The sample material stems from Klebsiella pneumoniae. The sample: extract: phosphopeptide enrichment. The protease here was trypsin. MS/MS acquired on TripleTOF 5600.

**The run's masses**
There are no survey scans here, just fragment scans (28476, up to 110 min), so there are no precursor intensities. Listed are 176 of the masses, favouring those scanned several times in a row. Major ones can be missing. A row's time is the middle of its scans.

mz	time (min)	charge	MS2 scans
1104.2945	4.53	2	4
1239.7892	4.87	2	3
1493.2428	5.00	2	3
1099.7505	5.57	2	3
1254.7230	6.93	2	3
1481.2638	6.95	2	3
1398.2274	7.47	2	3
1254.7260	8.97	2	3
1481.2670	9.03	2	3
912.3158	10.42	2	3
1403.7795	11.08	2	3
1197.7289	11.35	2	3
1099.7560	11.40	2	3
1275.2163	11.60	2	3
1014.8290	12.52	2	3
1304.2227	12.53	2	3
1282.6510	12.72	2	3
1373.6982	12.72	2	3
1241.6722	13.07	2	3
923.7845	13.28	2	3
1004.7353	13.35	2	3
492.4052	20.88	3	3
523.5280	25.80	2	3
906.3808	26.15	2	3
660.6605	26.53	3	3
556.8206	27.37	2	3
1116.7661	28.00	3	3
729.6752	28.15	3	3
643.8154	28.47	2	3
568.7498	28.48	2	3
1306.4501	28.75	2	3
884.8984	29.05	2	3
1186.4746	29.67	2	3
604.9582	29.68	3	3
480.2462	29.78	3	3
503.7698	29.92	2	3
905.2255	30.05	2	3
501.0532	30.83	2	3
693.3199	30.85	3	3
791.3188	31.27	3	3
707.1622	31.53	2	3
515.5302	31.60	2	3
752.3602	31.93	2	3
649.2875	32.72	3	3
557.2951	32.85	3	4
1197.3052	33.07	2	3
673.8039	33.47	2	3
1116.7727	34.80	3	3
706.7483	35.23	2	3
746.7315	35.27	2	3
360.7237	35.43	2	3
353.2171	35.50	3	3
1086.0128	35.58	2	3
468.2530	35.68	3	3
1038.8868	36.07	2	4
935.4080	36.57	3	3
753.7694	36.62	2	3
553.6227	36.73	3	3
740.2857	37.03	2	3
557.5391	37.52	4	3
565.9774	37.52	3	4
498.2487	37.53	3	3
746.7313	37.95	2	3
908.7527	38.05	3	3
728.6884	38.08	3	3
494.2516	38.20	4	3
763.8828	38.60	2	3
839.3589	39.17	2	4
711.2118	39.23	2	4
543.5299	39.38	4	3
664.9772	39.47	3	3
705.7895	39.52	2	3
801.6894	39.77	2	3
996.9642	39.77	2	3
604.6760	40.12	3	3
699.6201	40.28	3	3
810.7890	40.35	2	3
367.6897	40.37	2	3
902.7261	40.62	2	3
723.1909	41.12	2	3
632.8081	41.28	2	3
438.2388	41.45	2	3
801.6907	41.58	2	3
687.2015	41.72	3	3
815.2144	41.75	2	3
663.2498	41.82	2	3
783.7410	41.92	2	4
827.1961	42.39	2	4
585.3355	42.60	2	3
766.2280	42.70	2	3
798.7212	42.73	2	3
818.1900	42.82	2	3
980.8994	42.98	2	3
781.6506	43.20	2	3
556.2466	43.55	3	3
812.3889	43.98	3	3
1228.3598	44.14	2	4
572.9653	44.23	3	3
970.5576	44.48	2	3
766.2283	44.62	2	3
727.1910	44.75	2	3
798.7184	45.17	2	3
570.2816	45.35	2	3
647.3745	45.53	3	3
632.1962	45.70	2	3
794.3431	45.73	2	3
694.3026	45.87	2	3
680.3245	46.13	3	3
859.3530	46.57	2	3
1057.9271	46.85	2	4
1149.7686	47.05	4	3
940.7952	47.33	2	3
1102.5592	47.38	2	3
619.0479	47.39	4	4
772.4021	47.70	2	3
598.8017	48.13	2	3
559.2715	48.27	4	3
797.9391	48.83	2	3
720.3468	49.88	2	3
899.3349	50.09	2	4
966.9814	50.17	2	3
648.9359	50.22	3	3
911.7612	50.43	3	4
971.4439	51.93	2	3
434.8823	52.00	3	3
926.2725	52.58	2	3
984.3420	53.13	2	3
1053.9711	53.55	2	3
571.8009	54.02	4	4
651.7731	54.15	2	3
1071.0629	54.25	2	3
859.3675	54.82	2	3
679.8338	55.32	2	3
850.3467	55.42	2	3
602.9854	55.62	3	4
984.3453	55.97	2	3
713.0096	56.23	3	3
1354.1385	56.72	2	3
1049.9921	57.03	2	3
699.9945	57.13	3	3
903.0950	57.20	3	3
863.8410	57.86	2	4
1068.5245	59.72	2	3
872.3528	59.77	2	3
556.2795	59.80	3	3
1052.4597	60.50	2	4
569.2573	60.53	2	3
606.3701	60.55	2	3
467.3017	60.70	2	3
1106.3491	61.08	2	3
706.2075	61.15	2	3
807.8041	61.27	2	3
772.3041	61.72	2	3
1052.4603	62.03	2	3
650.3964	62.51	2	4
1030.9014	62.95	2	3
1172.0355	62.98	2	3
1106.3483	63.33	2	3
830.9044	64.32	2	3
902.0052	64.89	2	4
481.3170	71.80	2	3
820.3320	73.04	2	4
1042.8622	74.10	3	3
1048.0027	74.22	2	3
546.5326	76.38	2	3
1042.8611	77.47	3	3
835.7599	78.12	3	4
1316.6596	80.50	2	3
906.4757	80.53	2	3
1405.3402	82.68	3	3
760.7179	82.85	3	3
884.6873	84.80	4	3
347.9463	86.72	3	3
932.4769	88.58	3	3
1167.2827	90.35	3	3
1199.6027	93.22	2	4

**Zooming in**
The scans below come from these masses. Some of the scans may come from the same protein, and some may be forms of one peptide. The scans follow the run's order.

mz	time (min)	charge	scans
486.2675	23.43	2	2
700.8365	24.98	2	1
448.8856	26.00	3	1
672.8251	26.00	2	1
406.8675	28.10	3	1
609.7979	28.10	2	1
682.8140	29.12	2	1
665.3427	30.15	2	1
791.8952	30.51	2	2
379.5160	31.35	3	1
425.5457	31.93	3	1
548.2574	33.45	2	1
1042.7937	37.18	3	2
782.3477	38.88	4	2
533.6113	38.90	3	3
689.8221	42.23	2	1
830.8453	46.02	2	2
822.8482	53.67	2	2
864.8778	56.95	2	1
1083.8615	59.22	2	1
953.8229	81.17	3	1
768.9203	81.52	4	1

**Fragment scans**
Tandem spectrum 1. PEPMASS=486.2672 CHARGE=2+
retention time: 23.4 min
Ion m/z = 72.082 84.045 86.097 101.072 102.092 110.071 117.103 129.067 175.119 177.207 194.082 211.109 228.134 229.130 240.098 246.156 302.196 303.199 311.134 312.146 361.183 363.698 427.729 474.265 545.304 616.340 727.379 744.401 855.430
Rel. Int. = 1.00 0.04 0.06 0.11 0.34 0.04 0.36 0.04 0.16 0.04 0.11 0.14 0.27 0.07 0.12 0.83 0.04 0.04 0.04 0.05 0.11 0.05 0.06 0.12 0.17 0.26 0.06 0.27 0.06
Annotation:
175.119 → y1
246.156 → y2
361.183 → y3
474.265 → y4
545.304 → y5
616.340 → y6
744.401 → y7
228.134 → b2
229.130 → y2-NH3
727.379 → y7-NH3
363.698 → y7-H2O++
855.430 → y8-NH3
427.729 → y8-H2O++
211.109 → b2-NH3
72.082 → imm(V)
84.045 → imm(Q-NH3)
86.097 → imm(L/I)
101.072 → imm(Q)
Best hit: VQQAALDAR, 99%
From: Membrane protein (elaB_2, A0A2X3CV86)

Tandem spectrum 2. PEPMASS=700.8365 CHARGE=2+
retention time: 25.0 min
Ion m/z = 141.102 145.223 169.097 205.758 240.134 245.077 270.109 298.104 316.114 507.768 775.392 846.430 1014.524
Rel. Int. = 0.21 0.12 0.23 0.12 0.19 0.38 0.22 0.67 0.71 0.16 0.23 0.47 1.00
Annotation:
775.392 → y7
846.430 → y8
1014.524 → y10
507.768 → y10++
245.077 → b2
316.114 → b3
298.104 → b3-H2O
141.102 → AP-CO internal
169.097 → AP internal
240.134 → AAP internal
Best hit: EDAAPAAGQNTLDK, 90%
From: Amino acid transporter (LS45_04370, A0AAW3G708)

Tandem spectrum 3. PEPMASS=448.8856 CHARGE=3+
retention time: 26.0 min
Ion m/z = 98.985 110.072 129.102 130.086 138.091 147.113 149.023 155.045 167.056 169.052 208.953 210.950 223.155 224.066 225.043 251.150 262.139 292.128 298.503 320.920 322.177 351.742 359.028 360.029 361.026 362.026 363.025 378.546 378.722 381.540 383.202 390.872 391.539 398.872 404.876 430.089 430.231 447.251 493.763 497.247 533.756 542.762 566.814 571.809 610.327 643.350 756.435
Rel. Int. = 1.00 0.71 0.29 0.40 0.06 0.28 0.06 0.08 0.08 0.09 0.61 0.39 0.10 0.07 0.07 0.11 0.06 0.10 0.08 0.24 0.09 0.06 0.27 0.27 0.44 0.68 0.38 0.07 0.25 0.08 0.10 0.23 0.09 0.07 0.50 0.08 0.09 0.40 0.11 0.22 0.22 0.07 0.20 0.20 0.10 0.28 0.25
Annotation:
147.113 → y1
262.139 → y2
430.231 → y4
643.350 → y6
322.177 → y6++
756.435 → y7
378.722 → y7++
447.251 → y8++
129.102 → y1-H2O
130.086 → y1-NH3
566.814 → y11-H3PO4++
155.045 → b2-NH3
110.072 → imm(H)
Best hit: NGS(+79.97)IHLGRPADK, 99%
From: Transcriptional regulator (SAMEA2273558_02586, A0AAX2BWG3)

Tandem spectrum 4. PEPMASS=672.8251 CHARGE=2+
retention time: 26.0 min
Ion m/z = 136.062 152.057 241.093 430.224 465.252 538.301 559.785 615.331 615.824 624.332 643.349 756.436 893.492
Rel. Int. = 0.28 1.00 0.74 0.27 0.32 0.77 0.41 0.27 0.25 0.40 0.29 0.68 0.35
Same neutral mass as scan 3, at another charge and at about the same time. The peaks in common include scan 3's y4, y6 and y7.
Annotation:
430.224 → y4
643.349 → y6
756.436 → y7
893.492 → y8
538.301 → y10-H3PO4++
241.093 → b3-H3PO4
Best hit: NGS(+79.97)IHLGRPADK, 99%
From: Transcriptional regulator (SAMEA2273558_02586, A0AAX2BWG3)

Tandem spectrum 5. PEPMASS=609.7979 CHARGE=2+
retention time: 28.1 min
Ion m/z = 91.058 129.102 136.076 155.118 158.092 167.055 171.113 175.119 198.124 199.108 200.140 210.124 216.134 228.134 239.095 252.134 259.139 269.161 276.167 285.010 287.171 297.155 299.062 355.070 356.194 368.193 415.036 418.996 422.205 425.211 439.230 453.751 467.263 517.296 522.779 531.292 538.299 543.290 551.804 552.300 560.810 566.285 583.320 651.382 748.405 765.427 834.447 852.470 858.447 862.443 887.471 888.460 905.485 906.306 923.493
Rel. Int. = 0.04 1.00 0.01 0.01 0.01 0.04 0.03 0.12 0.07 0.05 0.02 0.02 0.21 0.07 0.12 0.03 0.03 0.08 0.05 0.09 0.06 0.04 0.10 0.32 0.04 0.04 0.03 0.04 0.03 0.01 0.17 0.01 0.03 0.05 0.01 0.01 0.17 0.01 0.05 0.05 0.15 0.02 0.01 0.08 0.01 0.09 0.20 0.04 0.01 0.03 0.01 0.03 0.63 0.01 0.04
Annotation:
175.119 → y1
276.167 → y2
439.230 → y3
538.299 → y4
651.382 → y5
765.427 → y6
566.285 → y9++
216.134 → b2
287.171 → b3
158.092 → y1-NH3
259.139 → y2-NH3
422.205 → y3-NH3
748.405 → y6-NH3
834.447 → y7-H3PO4
905.485 → y8-H3PO4
517.296 → y9-H3PO4++
198.124 → b2-H2O
199.108 → b2-NH3
269.161 → b3-H2O
356.194 → b4-H3PO4
583.320 → b6-H3PO4
560.810 → precursor-H3PO4++
200.140 → KA internal
228.134 → NL internal
136.076 → imm(Y)
Best hit: SKAS(+79.97)NLVYTR, 99%
From: DNA protection during starvation protein (dps, A6T6Q6)

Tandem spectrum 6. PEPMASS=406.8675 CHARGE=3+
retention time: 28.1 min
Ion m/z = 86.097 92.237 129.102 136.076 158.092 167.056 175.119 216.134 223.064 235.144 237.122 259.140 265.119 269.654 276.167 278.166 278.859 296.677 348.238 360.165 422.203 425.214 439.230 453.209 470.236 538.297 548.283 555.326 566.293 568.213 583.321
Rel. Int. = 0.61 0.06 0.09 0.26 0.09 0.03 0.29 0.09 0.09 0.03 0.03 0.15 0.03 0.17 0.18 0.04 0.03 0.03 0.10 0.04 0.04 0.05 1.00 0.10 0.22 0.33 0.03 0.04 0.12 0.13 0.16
Same neutral mass as scan 5, in a different charge state and at about the same time. Recurring here: scan 5's b2, y1, y2, y3 and y4.
Annotation:
175.119 → y1
276.167 → y2
439.230 → y3
538.297 → y4
269.654 → y4++
216.134 → b2
568.213 → b5
158.092 → y1-NH3
259.140 → y2-NH3
422.203 → y3-NH3
470.236 → b5-H3PO4
583.321 → b6-H3PO4
237.122 → YT-CO internal
265.119 → YT internal
86.097 → imm(L/I)
136.076 → imm(Y)
Best hit: SKAS(+79.97)NLVYTR, 90%; alternatively S(+79.97)KASNLVYTR, 5%
From: DNA protection during starvation protein (dps, A6T6Q6)

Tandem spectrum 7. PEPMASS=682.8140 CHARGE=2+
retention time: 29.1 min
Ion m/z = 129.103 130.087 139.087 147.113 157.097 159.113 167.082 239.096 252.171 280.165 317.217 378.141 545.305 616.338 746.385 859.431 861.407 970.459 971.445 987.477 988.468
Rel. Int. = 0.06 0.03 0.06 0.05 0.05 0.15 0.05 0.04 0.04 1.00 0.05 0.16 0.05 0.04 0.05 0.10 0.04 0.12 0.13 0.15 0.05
Annotation:
147.113 → y1
317.217 → y3
545.305 → y5
616.338 → y6
859.431 → y8
987.477 → y9
378.141 → b3
129.103 → y1-H2O
130.087 → y1-NH3
970.459 → y9-NH3
167.082 → b2-H3PO4
280.165 → b3-H3PO4
Best hit: S(+79.97)PIQNEANNGLK, 99%
From: Peptidyl-prolyl cis-trans isomerase (ppiB, A0A2X1QWR9)

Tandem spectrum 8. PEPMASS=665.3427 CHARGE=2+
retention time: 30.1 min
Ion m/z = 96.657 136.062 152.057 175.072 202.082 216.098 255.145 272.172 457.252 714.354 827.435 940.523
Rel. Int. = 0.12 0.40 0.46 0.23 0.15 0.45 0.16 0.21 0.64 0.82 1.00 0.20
Annotation:
272.172 → y2
457.252 → y4
714.354 → y7
827.435 → y8
940.523 → y9
175.072 → b2
255.145 → y2-NH3
216.098 → SQ internal
Best hit: SSSQILAADGQPR, 99%
From: Mannose-6-phosphate isomerase (manA, A0A483JRT4)

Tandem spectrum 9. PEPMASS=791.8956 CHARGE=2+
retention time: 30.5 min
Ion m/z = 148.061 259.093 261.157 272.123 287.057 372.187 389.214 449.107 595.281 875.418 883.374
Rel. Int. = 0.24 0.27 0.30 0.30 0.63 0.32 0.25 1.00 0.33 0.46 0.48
Annotation:
261.157 → y3
389.214 → y4
875.418 → y9
272.123 → b3
595.281 → b6
372.187 → y4-NH3
Best hit: GDVVSHIASDNVQGGK, 90%
From: Ribose import binding protein RbsB (rbsB, A0AAW9V2H1)

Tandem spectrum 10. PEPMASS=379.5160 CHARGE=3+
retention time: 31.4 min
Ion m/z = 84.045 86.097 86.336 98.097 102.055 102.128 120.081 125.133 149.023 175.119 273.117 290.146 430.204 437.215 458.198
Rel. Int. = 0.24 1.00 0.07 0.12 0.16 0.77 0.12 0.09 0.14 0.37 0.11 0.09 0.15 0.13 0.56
Annotation:
175.119 → y1
290.146 → y2
437.215 → y3
458.198 → b4
273.117 → y2-NH3
430.204 → a4
84.045 → imm(E-H2O)
86.097 → imm(L/I)
102.055 → imm(E)
120.081 → imm(F)
Best hit: DRGEIEFDR, 99%
From: GTPase (FZ929_13105, A0A5C2LHV9)

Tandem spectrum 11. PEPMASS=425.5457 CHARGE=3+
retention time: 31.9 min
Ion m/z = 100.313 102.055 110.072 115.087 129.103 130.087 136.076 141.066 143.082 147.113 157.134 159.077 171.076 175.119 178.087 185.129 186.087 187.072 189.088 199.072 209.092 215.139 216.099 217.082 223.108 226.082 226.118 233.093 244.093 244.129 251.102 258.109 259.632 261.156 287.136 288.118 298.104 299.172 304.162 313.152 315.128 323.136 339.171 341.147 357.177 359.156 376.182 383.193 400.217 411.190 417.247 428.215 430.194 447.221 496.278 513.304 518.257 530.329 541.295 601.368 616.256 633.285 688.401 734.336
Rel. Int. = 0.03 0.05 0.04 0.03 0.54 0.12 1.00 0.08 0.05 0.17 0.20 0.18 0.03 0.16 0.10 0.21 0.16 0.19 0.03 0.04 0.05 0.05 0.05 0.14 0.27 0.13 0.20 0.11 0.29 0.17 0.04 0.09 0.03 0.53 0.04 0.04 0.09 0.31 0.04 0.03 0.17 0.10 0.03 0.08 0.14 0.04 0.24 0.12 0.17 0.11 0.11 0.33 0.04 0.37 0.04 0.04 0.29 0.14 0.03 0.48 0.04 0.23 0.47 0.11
Annotation:
147.113 → y1
261.156 → y2
376.182 → y3
447.221 → y4
518.257 → y5
259.632 → y5++
633.285 → y6
734.336 → y7
185.129 → b2
299.172 → b3
428.215 → b4
541.295 → b5
129.103 → y1-H2O
130.087 → y1-NH3
244.129 → y2-NH3
359.156 → y3-NH3
430.194 → y4-NH3
616.256 → y6-NH3
411.190 → b4-NH3
157.134 → a2
400.217 → a4
513.304 → a5
258.109 → DAA internal
288.118 → TDA internal
315.128 → ANE internal
357.177 → NEL internal
102.055 → imm(E)
Best hit: LANELTDAADNK, 99%
From: Small ribosomal subunit protein uS7 (rpsG, A6TEX9)

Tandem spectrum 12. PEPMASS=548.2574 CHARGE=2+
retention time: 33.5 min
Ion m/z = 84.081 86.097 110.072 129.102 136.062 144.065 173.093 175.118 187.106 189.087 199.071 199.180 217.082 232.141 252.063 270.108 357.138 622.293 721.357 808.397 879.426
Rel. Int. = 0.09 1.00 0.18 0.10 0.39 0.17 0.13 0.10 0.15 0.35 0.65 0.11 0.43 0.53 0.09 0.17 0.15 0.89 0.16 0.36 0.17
Annotation:
175.118 → y1
232.141 → y2
622.293 → y5
721.357 → y6
808.397 → y7
879.426 → y8
217.082 → b2
199.071 → b2-H2O
270.108 → b3-H2O
357.138 → b4-H2O
189.087 → a2
173.093 → TA internal
187.106 → SV internal
Best hit: DTASVFQDGR, 99%
From: LPS-assembly lipoprotein LptE (rlpB, A6T6A2)

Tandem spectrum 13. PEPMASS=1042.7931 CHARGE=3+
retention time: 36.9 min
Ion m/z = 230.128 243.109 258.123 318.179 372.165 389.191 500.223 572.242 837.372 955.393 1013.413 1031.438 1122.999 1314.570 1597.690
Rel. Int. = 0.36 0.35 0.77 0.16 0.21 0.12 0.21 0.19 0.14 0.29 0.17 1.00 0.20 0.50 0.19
Annotation:
318.179 → y3
1031.438 → y11
837.372 → y17++
1122.999 → y22++
258.123 → b2
372.165 → b3
500.223 → b4
230.128 → a2
243.109 → NQ internal
Best hit: AWNQPGNNGQDRDPWGSSKPGGNSEGN(+0.98)GNK, 55%; alternatively another sequence or form, 45%
From: Protein HflK (hflK, A0A377WBQ6), if the peptide is right

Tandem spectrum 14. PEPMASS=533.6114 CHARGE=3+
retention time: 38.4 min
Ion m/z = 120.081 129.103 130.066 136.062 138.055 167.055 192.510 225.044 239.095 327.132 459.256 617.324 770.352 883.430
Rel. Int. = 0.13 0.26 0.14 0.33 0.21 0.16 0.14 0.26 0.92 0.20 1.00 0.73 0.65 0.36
Annotation:
459.256 → y4
617.324 → y6
770.352 → b6
883.430 → b7
129.103 → y1-H2O
327.132 → PDN internal
Best hit: KPDNWEIVGTPQSK, 90%
From: Amino acid transporter (LS45_04370, A0AAW3G708)

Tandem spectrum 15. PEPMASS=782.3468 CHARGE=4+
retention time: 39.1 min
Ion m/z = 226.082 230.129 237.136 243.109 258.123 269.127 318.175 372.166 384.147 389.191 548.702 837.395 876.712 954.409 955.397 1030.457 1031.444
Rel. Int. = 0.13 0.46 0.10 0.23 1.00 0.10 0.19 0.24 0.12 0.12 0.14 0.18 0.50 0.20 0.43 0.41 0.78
Annotation:
318.175 → y3
1031.444 → y11
837.395 → y17++
1030.457 → y20++
258.123 → b2
372.166 → b3
230.129 → a2
243.109 → NQ internal
269.127 → PGN internal
Best hit: AWNQPGNNGQDRDPWGSSKPGGNSEGN(+0.98)GNK, 40%; alternatively AWNQPGNN(+0.98)GQDRDPWGSSKPGGNSEGNGNK, 10%; alternatively another sequence or form, 50%
From: Protein HflK (hflK, A0A377WBQ6), if the peptide is right

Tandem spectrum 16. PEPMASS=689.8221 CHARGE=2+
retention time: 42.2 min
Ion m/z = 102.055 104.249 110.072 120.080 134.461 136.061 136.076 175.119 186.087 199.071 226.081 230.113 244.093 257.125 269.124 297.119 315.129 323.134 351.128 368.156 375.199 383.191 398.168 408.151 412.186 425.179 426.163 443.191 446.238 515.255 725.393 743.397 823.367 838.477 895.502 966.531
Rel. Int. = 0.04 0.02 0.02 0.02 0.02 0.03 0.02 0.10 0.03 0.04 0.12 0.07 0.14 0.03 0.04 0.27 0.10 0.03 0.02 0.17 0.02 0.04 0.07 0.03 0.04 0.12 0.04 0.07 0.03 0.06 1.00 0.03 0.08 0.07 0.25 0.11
Annotation:
175.119 → y1
375.199 → y3
446.238 → y4
823.367 → y7
412.186 → y7++
244.093 → b2
315.129 → b3
443.191 → b5
515.255 → y5-H3PO4
725.393 → y7-H3PO4
838.477 → y8-H3PO4
895.502 → y9-H3PO4
966.531 → y10-H3PO4
226.081 → b2-H2O
297.119 → b3-H2O
368.156 → b4-H2O
425.179 → b5-H2O
426.163 → b5-NH3
102.055 → a1
186.087 → NA internal
257.125 → NAA internal
Best hit: ENAAGIPLS(+79.97)AAER, 99%
From: Mannose-6-phosphate isomerase (manA, A0A483JRT4)

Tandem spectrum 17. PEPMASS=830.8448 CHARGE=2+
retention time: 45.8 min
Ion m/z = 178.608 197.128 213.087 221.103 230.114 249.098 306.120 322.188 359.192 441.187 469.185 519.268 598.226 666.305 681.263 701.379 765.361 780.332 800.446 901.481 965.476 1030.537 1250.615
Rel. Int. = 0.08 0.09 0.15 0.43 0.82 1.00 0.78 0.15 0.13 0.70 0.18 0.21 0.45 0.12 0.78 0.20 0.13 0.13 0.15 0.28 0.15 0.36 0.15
Annotation:
322.188 → y2
249.098 → b2
306.120 → b3
469.185 → b4
598.226 → b5
519.268 → y5-H3PO4
666.305 → y6-H3PO4
681.263 → b6-H2O
780.332 → b7-H2O
221.103 → a2
441.187 → a4
Best hit: (-17.03)-QHGYETVVM(+15.99)GAS(+79.97)FR, 99%
From: Transaldolase (talB, A6T4E8)

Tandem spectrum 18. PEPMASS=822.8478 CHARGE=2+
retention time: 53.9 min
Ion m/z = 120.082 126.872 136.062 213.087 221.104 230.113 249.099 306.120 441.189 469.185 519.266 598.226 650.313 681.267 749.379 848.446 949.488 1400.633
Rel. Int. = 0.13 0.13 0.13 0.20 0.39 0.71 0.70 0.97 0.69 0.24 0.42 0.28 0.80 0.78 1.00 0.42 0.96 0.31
Compared with scan 17, the neutral mass is about 15.99 Da lighter. Shared peaks include that scan's b2, b3, b4 and b5.
Annotation:
249.099 → b2
306.120 → b3
469.185 → b4
598.226 → b5
519.266 → y5-H3PO4
650.313 → y6-H3PO4
749.379 → y7-H3PO4
848.446 → y8-H3PO4
949.488 → y9-H3PO4
681.267 → b6-H2O
221.104 → a2
441.189 → a4
120.082 → imm(F)
Best hit: (-17.03)-QHGYETVVMGAS(+79.97)FR, 99%
From: Transaldolase (talB, A6T4E8)

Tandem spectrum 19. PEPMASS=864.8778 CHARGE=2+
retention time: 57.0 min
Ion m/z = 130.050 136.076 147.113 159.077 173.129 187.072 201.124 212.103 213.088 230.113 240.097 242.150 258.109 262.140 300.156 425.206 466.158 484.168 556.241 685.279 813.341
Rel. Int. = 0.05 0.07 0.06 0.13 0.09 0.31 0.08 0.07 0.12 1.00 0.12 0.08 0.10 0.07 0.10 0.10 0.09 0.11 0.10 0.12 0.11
Annotation:
147.113 → y1
262.140 → y2
425.206 → y3
556.241 → y4
685.279 → y5
813.341 → y6
187.072 → b2
159.077 → a2
136.076 → imm(Y)
Best hit: DAEQDMIIQEMYDK, 99%
From: LPS-assembly lipoprotein LptE (rlpB, A6T6A2)

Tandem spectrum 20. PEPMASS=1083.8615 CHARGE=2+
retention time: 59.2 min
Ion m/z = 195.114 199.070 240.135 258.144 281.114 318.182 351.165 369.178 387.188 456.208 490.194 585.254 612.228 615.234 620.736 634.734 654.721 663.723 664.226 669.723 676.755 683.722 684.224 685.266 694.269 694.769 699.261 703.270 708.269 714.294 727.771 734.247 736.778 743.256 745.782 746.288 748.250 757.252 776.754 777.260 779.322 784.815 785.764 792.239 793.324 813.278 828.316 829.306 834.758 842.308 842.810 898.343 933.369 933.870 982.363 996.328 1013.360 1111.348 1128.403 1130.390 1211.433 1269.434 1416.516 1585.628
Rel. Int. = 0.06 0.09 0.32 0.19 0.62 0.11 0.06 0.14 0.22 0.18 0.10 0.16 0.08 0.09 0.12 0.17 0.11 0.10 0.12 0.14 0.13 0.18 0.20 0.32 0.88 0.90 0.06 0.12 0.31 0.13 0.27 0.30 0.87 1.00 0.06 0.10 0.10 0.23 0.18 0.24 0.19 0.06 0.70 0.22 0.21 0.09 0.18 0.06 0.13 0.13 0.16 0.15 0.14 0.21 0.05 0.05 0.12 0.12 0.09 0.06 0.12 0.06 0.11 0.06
Annotation: nothing assigned
Best hit: no reliable match

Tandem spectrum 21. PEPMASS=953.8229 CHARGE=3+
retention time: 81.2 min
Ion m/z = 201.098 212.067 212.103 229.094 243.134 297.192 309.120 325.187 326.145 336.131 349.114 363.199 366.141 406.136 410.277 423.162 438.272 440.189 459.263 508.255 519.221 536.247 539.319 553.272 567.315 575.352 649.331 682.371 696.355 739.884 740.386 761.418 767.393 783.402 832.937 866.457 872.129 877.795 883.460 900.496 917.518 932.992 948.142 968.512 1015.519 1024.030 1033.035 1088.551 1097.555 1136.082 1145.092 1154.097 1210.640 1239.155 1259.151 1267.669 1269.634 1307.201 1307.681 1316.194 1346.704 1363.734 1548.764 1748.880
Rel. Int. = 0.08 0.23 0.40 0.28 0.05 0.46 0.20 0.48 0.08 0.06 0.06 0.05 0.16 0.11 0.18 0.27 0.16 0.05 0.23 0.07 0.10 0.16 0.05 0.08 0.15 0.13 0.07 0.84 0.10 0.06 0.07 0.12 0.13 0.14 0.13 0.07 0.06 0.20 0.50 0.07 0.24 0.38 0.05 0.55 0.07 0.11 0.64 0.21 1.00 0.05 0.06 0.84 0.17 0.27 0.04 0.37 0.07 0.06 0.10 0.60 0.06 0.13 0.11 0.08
Annotation:
567.315 → y10++
1015.519 → b19++
1307.681 → y25-H2O++
948.142 → precursor-NH3+++
Best hit: QVAYQLGFSCPAAFTAAFRCILGATPR, 55%; alternatively TLSNHDEIRLGLLGC(+57.02)ADIDINTYKK, 10%; alternatively another sequence or form, 35%
From: AraC family transcriptional regulator (ETF04_07455, A0A483RWQ9), if the peptide is right

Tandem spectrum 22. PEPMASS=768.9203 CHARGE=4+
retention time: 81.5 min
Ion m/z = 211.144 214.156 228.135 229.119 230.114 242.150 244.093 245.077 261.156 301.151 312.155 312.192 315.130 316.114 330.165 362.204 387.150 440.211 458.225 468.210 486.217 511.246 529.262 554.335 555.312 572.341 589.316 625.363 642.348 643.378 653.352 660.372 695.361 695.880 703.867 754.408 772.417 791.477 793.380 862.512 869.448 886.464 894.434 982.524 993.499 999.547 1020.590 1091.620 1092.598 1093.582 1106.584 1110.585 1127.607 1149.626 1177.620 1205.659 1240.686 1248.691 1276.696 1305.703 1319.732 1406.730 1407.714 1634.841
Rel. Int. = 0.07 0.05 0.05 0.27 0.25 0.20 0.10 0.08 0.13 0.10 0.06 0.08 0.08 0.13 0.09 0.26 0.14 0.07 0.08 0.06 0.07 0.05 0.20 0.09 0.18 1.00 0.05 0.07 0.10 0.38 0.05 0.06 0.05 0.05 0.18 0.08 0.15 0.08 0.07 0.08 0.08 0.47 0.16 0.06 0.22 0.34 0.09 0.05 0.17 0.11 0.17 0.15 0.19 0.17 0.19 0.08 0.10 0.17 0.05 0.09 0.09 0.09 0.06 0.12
Annotation: nothing assigned
Best hit: none found

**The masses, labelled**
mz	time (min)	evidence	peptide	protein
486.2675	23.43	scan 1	VQQAALDAR	Membrane protein (A0A2X3CV86)
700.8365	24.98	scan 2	EDAAPAAGQNTLDK	Amino acid transporter (A0AAW3G708)
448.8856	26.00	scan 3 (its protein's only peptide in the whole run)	NGS(+79.97)IHLGRPADK	Transcriptional regulator (A0AAX2BWG3) (rests on one peptide)
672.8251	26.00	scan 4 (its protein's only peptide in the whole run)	NGS(+79.97)IHLGRPADK	Transcriptional regulator (A0AAX2BWG3) (rests on one peptide)
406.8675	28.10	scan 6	SKAS(+79.97)NLVYTR (site uncertain)	dps
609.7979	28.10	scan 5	SKAS(+79.97)NLVYTR	dps
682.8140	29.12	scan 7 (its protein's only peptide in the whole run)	S(+79.97)PIQNEANNGLK	ppiB (rests on one peptide)
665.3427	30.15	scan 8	SSSQILAADGQPR	manA
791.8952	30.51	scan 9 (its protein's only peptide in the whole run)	GDVVSHIASDNVQGGK	rbsB (rests on one peptide)
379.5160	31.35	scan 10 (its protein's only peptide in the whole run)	DRGEIEFDR	GTPase (A0A5C2LHV9) (rests on one peptide)
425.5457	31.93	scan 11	LANELTDAADNK	rpsG
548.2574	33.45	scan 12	DTASVFQDGR	rlpB
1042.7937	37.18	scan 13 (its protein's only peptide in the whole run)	AWNQPGNNGQDRDPWGSSKPGGNSEGN(+0.98)GNK (uncertain)	hflK, if the peptide is right (rests on one peptide)
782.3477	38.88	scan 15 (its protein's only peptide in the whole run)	AWNQPGNNGQDRDPWGSSKPGGNSEGN(+0.98)GNK (only a guess)	hflK, if the peptide is right (rests on one peptide)
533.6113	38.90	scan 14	KPDNWEIVGTPQSK	Amino acid transporter (A0AAW3G708)
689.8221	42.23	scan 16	ENAAGIPLS(+79.97)AAER	manA
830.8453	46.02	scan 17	(-17.03)-QHGYETVVM(+15.99)GAS(+79.97)FR	talB
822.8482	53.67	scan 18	(-17.03)-QHGYETVVMGAS(+79.97)FR	talB
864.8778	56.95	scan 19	DAEQDMIIQEMYDK	rlpB
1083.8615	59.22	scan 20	no label	-
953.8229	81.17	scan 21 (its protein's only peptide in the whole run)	QVAYQLGFSCPAAFTAAFRCILGATPR (uncertain)	AraC family transcriptional regulator (A0A483RWQ9), if the peptide is right (rests on one peptide)
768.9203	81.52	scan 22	no label	-

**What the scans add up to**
- Scans 2 and 14: 2 peptides of Amino acid transporter (LS45_04370, A0AAW3G708). These scans cover residues 23-36 and 219-232 of its 303 residues.
- Scans 8 and 16: 2 peptides of Mannose-6-phosphate isomerase (manA, A0A483JRT4). These scans cover residues 44-56 and 112-124 of its 392 residues.
- Scans 12 and 19: 2 peptides of LPS-assembly lipoprotein LptE (rlpB, A6T6A2). These scans cover residues 79-88 and 131-144 of its 190 residues.